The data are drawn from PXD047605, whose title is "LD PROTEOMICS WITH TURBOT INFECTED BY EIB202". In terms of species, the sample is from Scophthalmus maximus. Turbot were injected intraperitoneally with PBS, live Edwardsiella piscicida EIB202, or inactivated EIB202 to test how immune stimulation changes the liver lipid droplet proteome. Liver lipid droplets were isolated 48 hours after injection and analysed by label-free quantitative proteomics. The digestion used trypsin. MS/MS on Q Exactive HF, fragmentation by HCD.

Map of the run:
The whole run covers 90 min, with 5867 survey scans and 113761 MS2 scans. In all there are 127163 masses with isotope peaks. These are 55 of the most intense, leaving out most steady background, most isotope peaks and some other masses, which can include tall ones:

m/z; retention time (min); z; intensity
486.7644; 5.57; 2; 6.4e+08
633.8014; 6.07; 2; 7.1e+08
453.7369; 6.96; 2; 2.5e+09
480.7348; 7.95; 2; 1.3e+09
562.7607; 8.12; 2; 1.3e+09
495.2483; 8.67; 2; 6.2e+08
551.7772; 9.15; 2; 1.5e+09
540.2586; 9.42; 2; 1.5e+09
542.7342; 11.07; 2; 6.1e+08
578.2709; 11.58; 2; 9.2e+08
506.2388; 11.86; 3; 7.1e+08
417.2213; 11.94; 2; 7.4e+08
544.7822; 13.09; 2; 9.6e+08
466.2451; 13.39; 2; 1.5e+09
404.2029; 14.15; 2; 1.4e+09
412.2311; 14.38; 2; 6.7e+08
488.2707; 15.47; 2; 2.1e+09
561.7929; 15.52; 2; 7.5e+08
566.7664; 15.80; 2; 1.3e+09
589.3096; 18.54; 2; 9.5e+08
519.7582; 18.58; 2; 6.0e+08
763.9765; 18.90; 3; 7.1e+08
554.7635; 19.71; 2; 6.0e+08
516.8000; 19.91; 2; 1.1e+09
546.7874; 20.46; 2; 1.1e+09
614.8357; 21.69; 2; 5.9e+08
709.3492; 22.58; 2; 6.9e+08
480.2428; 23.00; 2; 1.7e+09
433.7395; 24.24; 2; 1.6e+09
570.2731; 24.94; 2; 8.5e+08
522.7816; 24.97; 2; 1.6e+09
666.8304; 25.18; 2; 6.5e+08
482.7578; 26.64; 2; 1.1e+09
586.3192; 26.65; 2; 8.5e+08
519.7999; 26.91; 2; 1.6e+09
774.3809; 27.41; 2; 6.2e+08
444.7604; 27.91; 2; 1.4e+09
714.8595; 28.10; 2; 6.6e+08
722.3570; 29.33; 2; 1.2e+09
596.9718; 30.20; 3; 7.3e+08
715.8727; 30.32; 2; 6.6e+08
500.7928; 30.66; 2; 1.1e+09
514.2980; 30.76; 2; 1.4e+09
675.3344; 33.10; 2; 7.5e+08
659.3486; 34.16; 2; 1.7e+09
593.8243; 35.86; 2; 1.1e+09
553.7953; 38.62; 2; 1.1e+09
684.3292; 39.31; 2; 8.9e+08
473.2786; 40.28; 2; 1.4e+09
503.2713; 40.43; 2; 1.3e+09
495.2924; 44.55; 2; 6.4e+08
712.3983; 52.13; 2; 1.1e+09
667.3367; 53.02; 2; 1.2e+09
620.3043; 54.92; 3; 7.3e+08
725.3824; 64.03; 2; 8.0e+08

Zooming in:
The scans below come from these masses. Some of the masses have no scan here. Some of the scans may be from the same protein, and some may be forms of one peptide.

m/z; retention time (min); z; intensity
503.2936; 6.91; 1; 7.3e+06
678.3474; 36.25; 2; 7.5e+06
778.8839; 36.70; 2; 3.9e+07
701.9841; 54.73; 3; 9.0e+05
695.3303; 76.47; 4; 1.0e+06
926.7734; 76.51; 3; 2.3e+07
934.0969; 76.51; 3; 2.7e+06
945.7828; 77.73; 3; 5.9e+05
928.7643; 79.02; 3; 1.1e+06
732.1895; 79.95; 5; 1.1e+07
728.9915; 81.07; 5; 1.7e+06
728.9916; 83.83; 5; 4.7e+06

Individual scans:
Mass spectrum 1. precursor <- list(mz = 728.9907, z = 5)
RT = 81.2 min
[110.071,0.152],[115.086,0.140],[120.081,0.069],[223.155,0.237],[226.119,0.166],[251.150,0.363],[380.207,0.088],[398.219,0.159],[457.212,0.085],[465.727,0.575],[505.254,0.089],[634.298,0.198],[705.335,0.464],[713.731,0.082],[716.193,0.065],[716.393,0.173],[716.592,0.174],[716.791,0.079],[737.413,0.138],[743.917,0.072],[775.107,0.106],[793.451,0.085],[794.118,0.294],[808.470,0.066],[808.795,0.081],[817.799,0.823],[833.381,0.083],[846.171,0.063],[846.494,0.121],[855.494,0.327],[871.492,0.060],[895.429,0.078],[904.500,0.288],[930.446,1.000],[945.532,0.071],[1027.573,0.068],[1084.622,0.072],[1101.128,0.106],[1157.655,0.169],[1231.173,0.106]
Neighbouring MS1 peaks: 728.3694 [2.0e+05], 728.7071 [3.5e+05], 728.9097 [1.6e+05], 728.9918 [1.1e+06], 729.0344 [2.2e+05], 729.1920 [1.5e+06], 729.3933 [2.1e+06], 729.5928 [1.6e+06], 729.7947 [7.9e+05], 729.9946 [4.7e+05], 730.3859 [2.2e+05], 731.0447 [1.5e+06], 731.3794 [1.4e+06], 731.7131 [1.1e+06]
Peaks accounted for:
m/z 505.254: y4
m/z 634.298: y5
m/z 705.335: y6
m/z 930.446: y8
m/z 465.727: y8^2
m/z 251.150: b2
m/z 398.219: b3
m/z 743.917: b13^2
m/z 793.451: b14^2
m/z 871.492: b16^2
m/z 713.731: b19^3
m/z 737.413: b20^3
m/z 775.107: b21^3
m/z 794.118: b22^3
m/z 817.799: b23^3
m/z 855.494: b24^3
m/z 904.500: b25^3
m/z 457.212: y8-NH3^2
m/z 380.207: b3-H2O
m/z 223.155: a2
m/z 716.193: precursor-CH4SO^5
m/z 226.119: internal PQ
m/z 110.071: imm H
m/z 120.081: imm F
m/z 716.393: precursor-CH4SO^5 M+1
m/z 716.592: precursor-CH4SO^5 M+2
m/z 716.791: precursor-CH4SO^5 M+3
Possible identities:
  HIFPPNLERPTLAVVGFIHALGAIM[+15.9949]PQAEMQAR (99%)
From: Flavin-containing monooxygenase (SMAX5B_017607, A0A2U9C3Z0)

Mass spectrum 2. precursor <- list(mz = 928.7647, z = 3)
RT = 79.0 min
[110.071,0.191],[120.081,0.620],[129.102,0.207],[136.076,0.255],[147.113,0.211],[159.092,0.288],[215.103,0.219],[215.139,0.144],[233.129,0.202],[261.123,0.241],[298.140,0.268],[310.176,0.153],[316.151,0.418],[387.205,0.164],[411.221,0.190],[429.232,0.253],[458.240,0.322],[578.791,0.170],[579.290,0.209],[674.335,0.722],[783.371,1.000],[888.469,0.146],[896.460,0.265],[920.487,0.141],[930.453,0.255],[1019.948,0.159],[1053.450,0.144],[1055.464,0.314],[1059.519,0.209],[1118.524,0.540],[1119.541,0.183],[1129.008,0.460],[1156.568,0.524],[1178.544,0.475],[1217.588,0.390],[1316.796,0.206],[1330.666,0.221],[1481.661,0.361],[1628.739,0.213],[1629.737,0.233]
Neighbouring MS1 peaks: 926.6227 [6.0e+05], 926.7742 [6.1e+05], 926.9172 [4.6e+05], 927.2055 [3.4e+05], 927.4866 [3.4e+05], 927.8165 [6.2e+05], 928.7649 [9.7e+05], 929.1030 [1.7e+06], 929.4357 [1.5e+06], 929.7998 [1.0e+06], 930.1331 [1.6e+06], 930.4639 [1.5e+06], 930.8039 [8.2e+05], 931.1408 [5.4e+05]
Peaks accounted for:
m/z 147.113: y1
m/z 310.176: y2
m/z 783.371: y7
m/z 896.460: y8
m/z 1059.519: y9
m/z 1156.568: y10
m/z 578.791: y10^2
m/z 1019.948: y17^2
m/z 1055.464: y18^2
m/z 1129.008: y19^2
m/z 1178.544: y20^2
m/z 215.103: b2
m/z 316.151: b3
m/z 429.232: b4
m/z 1481.661: b13
m/z 1628.739: b14
m/z 129.102: y1-H2O
m/z 298.140: b3-H2O
m/z 411.221: b4-H2O
m/z 215.139: internal TI
m/z 233.129: internal PY-CO
m/z 261.123: internal PY
m/z 120.081: imm F
m/z 136.076: imm Y
m/z 579.290: y10^2 M+1
m/z 1629.737: b14 M+1
Possible identities:
  VDTIVFATGYNYDFPYLPSSAMYK with a sodium ion in place of a proton (+21.982 Da); the site is not settled (90%)
From: Flavin-containing monooxygenase (SMAX5B_017607, A0A2U9C3Z0)

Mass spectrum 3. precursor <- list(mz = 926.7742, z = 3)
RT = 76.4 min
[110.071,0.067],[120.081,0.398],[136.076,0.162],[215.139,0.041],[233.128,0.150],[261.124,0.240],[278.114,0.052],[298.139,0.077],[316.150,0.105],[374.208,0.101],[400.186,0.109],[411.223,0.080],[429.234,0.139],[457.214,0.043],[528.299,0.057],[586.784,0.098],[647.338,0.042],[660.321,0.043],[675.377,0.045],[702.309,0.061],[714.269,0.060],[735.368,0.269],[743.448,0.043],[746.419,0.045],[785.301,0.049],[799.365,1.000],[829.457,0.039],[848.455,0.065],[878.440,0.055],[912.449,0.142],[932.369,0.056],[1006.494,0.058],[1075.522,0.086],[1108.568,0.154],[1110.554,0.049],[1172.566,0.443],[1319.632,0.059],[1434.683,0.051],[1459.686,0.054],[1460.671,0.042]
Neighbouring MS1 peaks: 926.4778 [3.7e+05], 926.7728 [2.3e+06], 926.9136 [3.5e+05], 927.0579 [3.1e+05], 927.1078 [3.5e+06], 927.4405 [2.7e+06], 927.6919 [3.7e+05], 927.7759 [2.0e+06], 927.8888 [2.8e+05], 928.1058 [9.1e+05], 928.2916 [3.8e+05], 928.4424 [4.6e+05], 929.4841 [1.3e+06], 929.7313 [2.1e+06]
Peaks accounted for:
m/z 457.214: y3
m/z 702.309: y6
m/z 799.365: y7
m/z 400.186: y7^2
m/z 912.449: y8
m/z 1075.522: y9
m/z 1172.566: y10
m/z 586.784: y10^2
m/z 1319.632: y11
m/z 660.321: y11^2
m/z 1434.683: y12
m/z 316.150: b3
m/z 429.234: b4
m/z 528.299: b5
m/z 675.377: b6
m/z 746.419: b7
m/z 1459.686: b13
m/z 735.368: y7-CH4SO
m/z 848.455: y8-CH4SO
m/z 1108.568: y10-CH4SO
m/z 298.139: b3-H2O
m/z 411.223: b4-H2O
m/z 829.457: b8-H2O
m/z 215.139: internal TI
m/z 233.128: internal PY-CO
m/z 261.124: internal PY
m/z 278.114: internal YN
m/z 374.208: internal PYL
m/z 120.081: imm F
m/z 136.076: imm Y
Possible identities:
  VDTIVFATGYNYDFPYLPSSAM[+15.9949]YK (99%)
From: Flavin-containing monooxygenase (SMAX5B_017607, A0A2U9C3Z0)

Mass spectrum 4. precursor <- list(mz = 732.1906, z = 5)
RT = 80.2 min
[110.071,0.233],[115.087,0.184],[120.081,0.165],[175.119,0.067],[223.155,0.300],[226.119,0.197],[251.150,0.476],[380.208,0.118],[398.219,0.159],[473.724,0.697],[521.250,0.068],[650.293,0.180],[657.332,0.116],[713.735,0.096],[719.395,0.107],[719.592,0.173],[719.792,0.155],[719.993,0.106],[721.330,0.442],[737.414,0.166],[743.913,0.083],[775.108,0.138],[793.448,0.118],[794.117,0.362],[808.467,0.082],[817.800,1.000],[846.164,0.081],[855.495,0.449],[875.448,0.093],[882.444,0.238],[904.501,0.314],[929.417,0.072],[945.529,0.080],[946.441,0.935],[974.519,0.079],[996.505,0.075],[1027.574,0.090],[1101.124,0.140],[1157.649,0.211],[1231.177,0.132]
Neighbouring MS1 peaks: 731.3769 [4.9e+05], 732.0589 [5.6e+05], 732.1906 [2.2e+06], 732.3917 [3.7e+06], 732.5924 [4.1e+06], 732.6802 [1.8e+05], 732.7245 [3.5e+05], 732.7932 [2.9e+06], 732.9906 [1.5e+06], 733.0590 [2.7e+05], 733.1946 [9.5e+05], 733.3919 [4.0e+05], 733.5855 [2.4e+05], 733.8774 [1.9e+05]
Compared with scan 1, the neutral mass is about 16.00 Da heavier. The peaks in common include scan 1's b14^2, b19^3, b20^3, b21^3, b22^3, b23^3, b24^3 and b25^3. Shifted by that mass, divided by the ion's charge: that scan's y4 to 521.250, y5 to 650.293, y6 to 721.330, y8 to 946.441, y8^2 to 473.724.
Peaks accounted for:
m/z 175.119: y1
m/z 521.250: y4
m/z 650.293: y5
m/z 721.330: y6
m/z 946.441: y8
m/z 473.724: y8^2
m/z 251.150: b2
m/z 398.219: b3
m/z 743.913: b13^2
m/z 793.448: b14^2
m/z 713.735: b19^3
m/z 737.414: b20^3
m/z 775.108: b21^3
m/z 794.117: b22^3
m/z 817.800: b23^3
m/z 855.495: b24^3
m/z 904.501: b25^3
m/z 657.332: y6-CH4SO
m/z 882.444: y8-CH4SO
m/z 929.417: y8-NH3
m/z 380.208: b3-H2O
m/z 223.155: a2
m/z 719.395: precursor-CH4SO^5
m/z 226.119: internal PQ
m/z 110.071: imm H
m/z 120.081: imm F
m/z 719.592: precursor-CH4SO^5 M+1
m/z 719.792: precursor-CH4SO^5 M+2
m/z 719.993: precursor-CH4SO^5 M+3
Possible identities:
  HIFPPNLERPTLAVVGFIHALGAIM[+15.9949]PQAEM[+15.9949]QAR (90%)
From: Flavin-containing monooxygenase (SMAX5B_017607, A0A2U9C3Z0)

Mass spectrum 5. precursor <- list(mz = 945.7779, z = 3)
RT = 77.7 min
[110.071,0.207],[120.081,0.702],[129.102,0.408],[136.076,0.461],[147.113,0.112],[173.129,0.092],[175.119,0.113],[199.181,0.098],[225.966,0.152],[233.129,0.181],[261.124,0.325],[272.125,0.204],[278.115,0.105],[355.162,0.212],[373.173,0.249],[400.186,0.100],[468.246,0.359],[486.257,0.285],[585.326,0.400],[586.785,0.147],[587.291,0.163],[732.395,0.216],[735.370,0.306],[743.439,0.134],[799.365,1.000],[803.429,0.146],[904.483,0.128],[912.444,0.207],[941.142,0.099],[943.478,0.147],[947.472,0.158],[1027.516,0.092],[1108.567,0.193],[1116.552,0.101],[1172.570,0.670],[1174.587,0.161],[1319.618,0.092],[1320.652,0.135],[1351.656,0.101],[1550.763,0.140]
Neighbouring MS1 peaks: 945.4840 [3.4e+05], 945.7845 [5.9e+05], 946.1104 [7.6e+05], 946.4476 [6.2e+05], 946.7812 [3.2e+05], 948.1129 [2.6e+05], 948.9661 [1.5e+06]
Compared with scan 3, this peptide measures about 57.01 Da heavier. The peaks in common include scan 3's y7, y7^2, y8, y10, y10^2 and y11. Moved by the same mass: scan 3's b4 to 486.257, b6 to 732.395, b7 to 803.429.
Peaks accounted for:
m/z 147.113: y1
m/z 799.365: y7
m/z 400.186: y7^2
m/z 912.444: y8
m/z 1172.570: y10
m/z 586.785: y10^2
m/z 1319.618: y11
m/z 272.125: b2
m/z 373.173: b3
m/z 486.257: b4
m/z 585.326: b5
m/z 732.395: b6
m/z 803.429: b7
m/z 904.483: b8
m/z 735.370: y7-CH4SO
m/z 1108.567: y10-CH4SO
m/z 355.162: b3-H2O
m/z 468.246: b4-H2O
m/z 943.478: b9-H2O
m/z 129.102: a1
m/z 233.129: internal PY-CO
m/z 261.124: internal PY
m/z 278.115: internal YN
m/z 120.081: imm F
m/z 136.076: imm Y
m/z 587.291: y10^2 M+1
Possible identities:
  [+57.0215]-VDTIVFATGYNYDFPYLPSSAM[+15.9949]YK (70%)
From: Flavin-containing monooxygenase (SMAX5B_017607, A0A2U9C3Z0), if the peptide is right

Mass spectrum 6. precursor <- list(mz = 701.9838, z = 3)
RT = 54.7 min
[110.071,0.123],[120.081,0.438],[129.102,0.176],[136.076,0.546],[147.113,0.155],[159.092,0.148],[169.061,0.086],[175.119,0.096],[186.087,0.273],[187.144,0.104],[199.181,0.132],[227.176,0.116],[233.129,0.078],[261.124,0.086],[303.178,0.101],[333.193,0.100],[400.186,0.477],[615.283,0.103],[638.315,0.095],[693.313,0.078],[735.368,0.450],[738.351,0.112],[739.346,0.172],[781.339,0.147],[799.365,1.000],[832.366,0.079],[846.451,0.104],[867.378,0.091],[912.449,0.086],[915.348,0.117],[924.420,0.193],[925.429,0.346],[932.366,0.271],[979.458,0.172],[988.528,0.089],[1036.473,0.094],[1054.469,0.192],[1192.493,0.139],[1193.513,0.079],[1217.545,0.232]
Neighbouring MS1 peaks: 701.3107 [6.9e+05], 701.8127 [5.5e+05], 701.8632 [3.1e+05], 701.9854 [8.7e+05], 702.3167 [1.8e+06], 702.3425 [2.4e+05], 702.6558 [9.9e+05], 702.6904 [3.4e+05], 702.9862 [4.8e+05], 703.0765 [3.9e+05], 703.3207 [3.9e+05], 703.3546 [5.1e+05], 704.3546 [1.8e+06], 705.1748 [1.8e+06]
Relative to scan 3, this peptide measures about 674.37 Da lighter. Shared peaks include that scan's y7, y7^2 and y8.
Peaks accounted for:
m/z 147.113: y1
m/z 615.283: y5
m/z 799.365: y7
m/z 400.186: y7^2
m/z 912.449: y8
m/z 1192.493: b10
m/z 129.102: y1-H2O
m/z 638.315: y6-CH4SO
m/z 735.368: y7-CH4SO
m/z 915.348: b8-NH3
m/z 233.129: internal PY-CO
m/z 261.124: internal PY
m/z 120.081: imm F
m/z 136.076: imm Y
Possible identities:
  ATGYNYDFPYLPSSAM[+15.9949]YK (90%)
From: Flavin-containing monooxygenase (SMAX5B_017607, A0A2U9C3Z0)

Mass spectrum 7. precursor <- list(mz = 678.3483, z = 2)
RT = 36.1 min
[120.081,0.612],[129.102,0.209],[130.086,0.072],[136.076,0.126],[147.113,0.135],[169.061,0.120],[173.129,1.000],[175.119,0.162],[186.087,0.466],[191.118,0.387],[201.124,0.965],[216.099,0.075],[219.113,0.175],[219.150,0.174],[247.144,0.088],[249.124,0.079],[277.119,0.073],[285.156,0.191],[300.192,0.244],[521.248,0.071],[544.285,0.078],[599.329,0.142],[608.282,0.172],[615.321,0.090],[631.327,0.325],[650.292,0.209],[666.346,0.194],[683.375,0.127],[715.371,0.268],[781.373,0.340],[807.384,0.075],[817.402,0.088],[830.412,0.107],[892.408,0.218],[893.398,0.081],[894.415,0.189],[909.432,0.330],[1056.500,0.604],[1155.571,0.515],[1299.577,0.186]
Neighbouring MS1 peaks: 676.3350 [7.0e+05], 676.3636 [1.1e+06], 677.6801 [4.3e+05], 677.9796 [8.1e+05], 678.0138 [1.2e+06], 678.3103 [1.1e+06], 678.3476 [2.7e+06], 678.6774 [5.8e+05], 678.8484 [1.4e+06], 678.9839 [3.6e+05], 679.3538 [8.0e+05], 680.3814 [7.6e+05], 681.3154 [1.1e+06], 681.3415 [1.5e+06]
Peaks accounted for:
m/z 147.113: y1
m/z 666.346: y6
m/z 781.373: y7
m/z 909.432: y8
m/z 1056.500: y9
m/z 1155.571: y10
m/z 201.124: b2
m/z 300.192: b3
m/z 129.102: y1-H2O
m/z 130.086: y1-NH3
m/z 892.408: y8-NH3
m/z 173.129: a2
m/z 219.150: internal VF-CO
m/z 247.144: internal VF
m/z 120.081: imm F
Possible identities:
  TVVFQDGSFVEK (99%)
From: Flavin-containing monooxygenase (SMAX5B_017607, A0A2U9C3Z0)

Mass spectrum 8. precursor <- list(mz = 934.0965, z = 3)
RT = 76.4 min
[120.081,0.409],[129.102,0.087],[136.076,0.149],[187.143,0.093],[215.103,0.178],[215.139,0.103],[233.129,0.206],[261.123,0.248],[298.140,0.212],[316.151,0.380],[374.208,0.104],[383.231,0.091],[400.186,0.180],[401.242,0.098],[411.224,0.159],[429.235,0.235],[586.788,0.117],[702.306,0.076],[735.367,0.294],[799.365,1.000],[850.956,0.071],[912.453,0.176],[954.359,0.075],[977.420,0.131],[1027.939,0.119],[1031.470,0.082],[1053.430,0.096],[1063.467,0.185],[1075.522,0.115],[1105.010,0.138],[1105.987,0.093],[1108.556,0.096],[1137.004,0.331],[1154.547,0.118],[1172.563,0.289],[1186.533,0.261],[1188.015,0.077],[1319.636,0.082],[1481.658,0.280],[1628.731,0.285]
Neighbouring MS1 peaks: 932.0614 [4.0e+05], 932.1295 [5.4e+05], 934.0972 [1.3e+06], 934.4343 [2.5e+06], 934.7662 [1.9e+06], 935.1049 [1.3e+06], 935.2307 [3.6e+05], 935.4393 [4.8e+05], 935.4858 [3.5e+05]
Relative to scan 2, the neutral mass is about 16.00 Da heavier. Recurring here: that scan's b2, b3, b4, b13 and b14. Shifted by that mass, divided by the ion's charge: scan 2's y7 to 799.365, y8 to 912.453, y9 to 1075.522, y10 to 1172.563, y10^2 to 586.788.
Peaks accounted for:
m/z 702.306: y6
m/z 799.365: y7
m/z 400.186: y7^2
m/z 912.453: y8
m/z 1075.522: y9
m/z 1172.563: y10
m/z 586.788: y10^2
m/z 1319.636: y11
m/z 977.420: y16^2
m/z 1027.939: y17^2
m/z 1063.467: y18^2
m/z 1137.004: y19^2
m/z 1186.533: y20^2
m/z 215.103: b2
m/z 316.151: b3
m/z 429.235: b4
m/z 1481.658: b13
m/z 1628.731: b14
m/z 129.102: y1-H2O
m/z 735.367: y7-CH4SO
m/z 1154.547: y10-H2O
m/z 1031.470: y18-CH4SO^2
m/z 298.140: b3-H2O
m/z 411.224: b4-H2O
m/z 401.242: a4
m/z 187.143: internal TI-CO
m/z 215.139: internal TI
m/z 233.129: internal PY-CO
m/z 261.123: internal PY
m/z 374.208: internal PYL
m/z 120.081: imm F
m/z 136.076: imm Y
Possible identities:
  VDTIVFATGYNYDFPYLPSSAM[+15.9949]YK and a sodium ion in place of a proton (+21.982 Da), position not fixed by the fragments (90%)
From: Flavin-containing monooxygenase (SMAX5B_017607, A0A2U9C3Z0)

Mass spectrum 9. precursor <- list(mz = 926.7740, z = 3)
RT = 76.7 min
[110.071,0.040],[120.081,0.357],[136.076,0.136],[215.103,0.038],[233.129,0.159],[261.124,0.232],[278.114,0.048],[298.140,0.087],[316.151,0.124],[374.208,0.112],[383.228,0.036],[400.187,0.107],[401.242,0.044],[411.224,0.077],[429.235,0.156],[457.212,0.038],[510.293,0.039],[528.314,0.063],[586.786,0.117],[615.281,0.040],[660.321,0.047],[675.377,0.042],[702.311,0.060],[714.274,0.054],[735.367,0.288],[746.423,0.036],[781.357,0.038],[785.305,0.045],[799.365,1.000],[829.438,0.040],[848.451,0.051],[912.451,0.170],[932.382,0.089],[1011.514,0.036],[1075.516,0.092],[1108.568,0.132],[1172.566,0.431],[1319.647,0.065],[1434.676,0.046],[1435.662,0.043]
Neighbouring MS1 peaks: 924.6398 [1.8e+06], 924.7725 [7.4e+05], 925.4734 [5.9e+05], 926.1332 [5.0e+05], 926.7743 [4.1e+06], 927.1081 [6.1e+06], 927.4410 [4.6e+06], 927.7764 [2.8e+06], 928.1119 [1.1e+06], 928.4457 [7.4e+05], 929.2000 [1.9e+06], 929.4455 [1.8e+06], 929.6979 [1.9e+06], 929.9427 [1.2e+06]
Same precursor as scan 3 and at about the same time. Shared peaks include scan 3's y7, y7^2, y8, y9, y10, y10^2, y11 and y11^2.
Peaks accounted for:
m/z 457.212: y3
m/z 615.281: y5
m/z 702.311: y6
m/z 799.365: y7
m/z 400.187: y7^2
m/z 912.451: y8
m/z 1075.516: y9
m/z 1172.566: y10
m/z 586.786: y10^2
m/z 1319.647: y11
m/z 660.321: y11^2
m/z 215.103: b2
m/z 316.151: b3
m/z 429.235: b4
m/z 675.377: b6
m/z 735.367: y7-CH4SO
m/z 781.357: y7-H2O
m/z 848.451: y8-CH4SO
m/z 1011.514: y9-CH4SO
m/z 1108.568: y10-CH4SO
m/z 298.140: b3-H2O
m/z 411.224: b4-H2O
m/z 510.293: b5-H2O
m/z 829.438: b8-H2O
m/z 401.242: a4
m/z 233.129: internal PY-CO
m/z 261.124: internal PY
m/z 278.114: internal YN
m/z 374.208: internal PYL
m/z 120.081: imm F
m/z 136.076: imm Y
Possible identities:
  VDTIVFATGYNYDFPYLPSSAM[+15.9949]YK (99%)
From: Flavin-containing monooxygenase (SMAX5B_017607, A0A2U9C3Z0)

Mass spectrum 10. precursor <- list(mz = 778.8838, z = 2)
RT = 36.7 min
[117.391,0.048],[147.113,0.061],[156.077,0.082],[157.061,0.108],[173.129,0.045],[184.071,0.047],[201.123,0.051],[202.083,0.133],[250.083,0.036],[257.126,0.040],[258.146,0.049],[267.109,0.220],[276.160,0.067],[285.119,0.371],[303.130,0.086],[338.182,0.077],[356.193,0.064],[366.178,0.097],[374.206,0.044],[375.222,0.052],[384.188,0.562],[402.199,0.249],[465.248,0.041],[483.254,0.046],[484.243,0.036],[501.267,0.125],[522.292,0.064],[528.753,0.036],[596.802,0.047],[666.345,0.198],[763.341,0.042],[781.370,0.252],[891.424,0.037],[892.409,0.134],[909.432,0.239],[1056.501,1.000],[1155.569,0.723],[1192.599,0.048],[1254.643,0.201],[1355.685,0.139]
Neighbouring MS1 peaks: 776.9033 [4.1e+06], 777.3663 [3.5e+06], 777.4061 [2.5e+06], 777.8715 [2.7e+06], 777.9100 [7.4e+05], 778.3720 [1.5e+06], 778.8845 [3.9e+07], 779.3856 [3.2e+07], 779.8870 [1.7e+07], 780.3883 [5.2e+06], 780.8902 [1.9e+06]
Relative to scan 7, this peptide measures about 201.07 Da heavier. Recurring here: that scan's y1, y6, y7, y8, y9 and y10. Shifted by that mass: scan 7's b2 to 402.199 (b4 here), b3 to 501.267 (b5 here).
Peaks accounted for:
m/z 147.113: y1
m/z 375.222: y3
m/z 522.292: y4
m/z 666.345: y6
m/z 781.370: y7
m/z 909.432: y8
m/z 1056.501: y9
m/z 528.753: y9^2
m/z 1155.569: y10
m/z 1254.643: y11
m/z 1355.685: y12
m/z 202.083: b2
m/z 303.130: b3
m/z 402.199: b4
m/z 501.267: b5
m/z 891.424: b8
m/z 258.146: y2-H2O
m/z 892.409: y8-NH3
m/z 184.071: b2-H2O
m/z 285.119: b3-H2O
m/z 384.188: b4-H2O
m/z 483.254: b5-H2O
m/z 374.206: a4
m/z 173.129: internal TV-CO
m/z 201.123: internal TV
Possible identities:
  [+57.0215]-GSTVVFQDGSFVEK (50%)
From: Flavin-containing monooxygenase (SMAX5B_017607, A0A2U9C3Z0), if the peptide is right

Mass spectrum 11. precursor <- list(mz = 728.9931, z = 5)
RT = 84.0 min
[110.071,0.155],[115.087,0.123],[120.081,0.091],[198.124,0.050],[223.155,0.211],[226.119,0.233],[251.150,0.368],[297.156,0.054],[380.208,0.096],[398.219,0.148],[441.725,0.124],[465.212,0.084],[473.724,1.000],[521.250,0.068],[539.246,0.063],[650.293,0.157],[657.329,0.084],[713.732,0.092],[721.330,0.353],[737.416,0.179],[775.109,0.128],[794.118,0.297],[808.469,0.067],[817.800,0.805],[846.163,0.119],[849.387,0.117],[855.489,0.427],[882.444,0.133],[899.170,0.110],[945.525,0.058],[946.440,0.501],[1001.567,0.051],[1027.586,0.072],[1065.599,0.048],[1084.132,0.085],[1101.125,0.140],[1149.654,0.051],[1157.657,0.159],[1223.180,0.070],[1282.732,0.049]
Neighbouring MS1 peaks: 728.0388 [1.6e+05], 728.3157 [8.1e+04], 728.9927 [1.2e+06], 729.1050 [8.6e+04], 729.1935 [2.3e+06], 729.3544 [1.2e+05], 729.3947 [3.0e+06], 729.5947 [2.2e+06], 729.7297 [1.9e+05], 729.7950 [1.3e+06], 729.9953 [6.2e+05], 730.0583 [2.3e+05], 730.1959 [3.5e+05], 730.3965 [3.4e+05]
The same precursor as scan 1, but 3 min later. A modification may sit on another residue here, which would move the fragments between the two sites. Shared peaks include scan 1's b2, b3, b19^3, b20^3, b21^3, b22^3, b23^3 and b24^3.
Peaks accounted for:
m/z 521.250: y4
m/z 650.293: y5
m/z 721.330: y6
m/z 849.387: y7
m/z 946.440: y8
m/z 473.724: y8^2
m/z 539.246: y9^2
m/z 251.150: b2
m/z 398.219: b3
m/z 1001.567: b18^2
m/z 713.732: b19^3
m/z 737.416: b20^3
m/z 775.109: b21^3
m/z 794.118: b22^3
m/z 817.800: b23^3
m/z 1282.732: b24^2
m/z 855.489: b24^3
m/z 899.170: b25^3
m/z 657.329: y6-CH4SO
m/z 882.444: y8-CH4SO
m/z 441.725: y8-CH4SO^2
m/z 465.212: y8-NH3^2
m/z 380.208: b3-H2O
m/z 223.155: a2
m/z 198.124: internal PQ-CO
m/z 226.119: internal PQ
m/z 297.156: internal PQA
m/z 110.071: imm H
m/z 120.081: imm F
Possible identities:
  HIFPPNLERPTLAVVGFIHALGAIMPQAEM[+15.9949]QAR (90%)
From: Flavin-containing monooxygenase (SMAX5B_017607, A0A2U9C3Z0)

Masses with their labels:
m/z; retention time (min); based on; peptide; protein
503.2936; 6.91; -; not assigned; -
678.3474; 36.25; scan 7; TVVFQDGSFVEK; Flavin-containing monooxygenase (A0A2U9C3Z0)
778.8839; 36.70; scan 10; [+57.0215]-GSTVVFQDGSFVEK (uncertain); Flavin-containing monooxygenase (A0A2U9C3Z0), if the peptide is right
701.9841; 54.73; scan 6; ATGYNYDFPYLPSSAM[+15.9949]YK; Flavin-containing monooxygenase (A0A2U9C3Z0)
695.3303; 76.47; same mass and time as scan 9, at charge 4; VDTIVFATGYNYDFPYLPSSAM[+15.9949]YK; Flavin-containing monooxygenase (A0A2U9C3Z0)
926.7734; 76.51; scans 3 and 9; VDTIVFATGYNYDFPYLPSSAM[+15.9949]YK; Flavin-containing monooxygenase (A0A2U9C3Z0)
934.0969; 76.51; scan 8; VDTIVFATGYNYDFPYLPSSAM[+15.9949]YK and a sodium ion in place of a proton (+21.982 Da), position not fixed by the fragments; Flavin-containing monooxygenase (A0A2U9C3Z0)
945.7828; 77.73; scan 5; [+57.0215]-VDTIVFATGYNYDFPYLPSSAM[+15.9949]YK (uncertain); Flavin-containing monooxygenase (A0A2U9C3Z0), if the peptide is right
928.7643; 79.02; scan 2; VDTIVFATGYNYDFPYLPSSAMYK with a sodium ion in place of a proton (+21.982 Da); the site is not settled; Flavin-containing monooxygenase (A0A2U9C3Z0)
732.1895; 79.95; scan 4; HIFPPNLERPTLAVVGFIHALGAIM[+15.9949]PQAEM[+15.9949]QAR; Flavin-containing monooxygenase (A0A2U9C3Z0)
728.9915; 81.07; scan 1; HIFPPNLERPTLAVVGFIHALGAIM[+15.9949]PQAEMQAR; Flavin-containing monooxygenase (A0A2U9C3Z0)
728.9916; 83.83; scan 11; HIFPPNLERPTLAVVGFIHALGAIMPQAEM[+15.9949]QAR; Flavin-containing monooxygenase (A0A2U9C3Z0)

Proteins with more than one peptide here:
- Scans 1, 2, 3, 4, 6, 7, 8, 9 and 11: 4 peptides of Flavin-containing monooxygenase (SMAX5B_017607, A0A2U9C3Z0). These scans cover residues 598-633 and 643-675 of its 840 residues. Scans 5 and 10 may belong here too.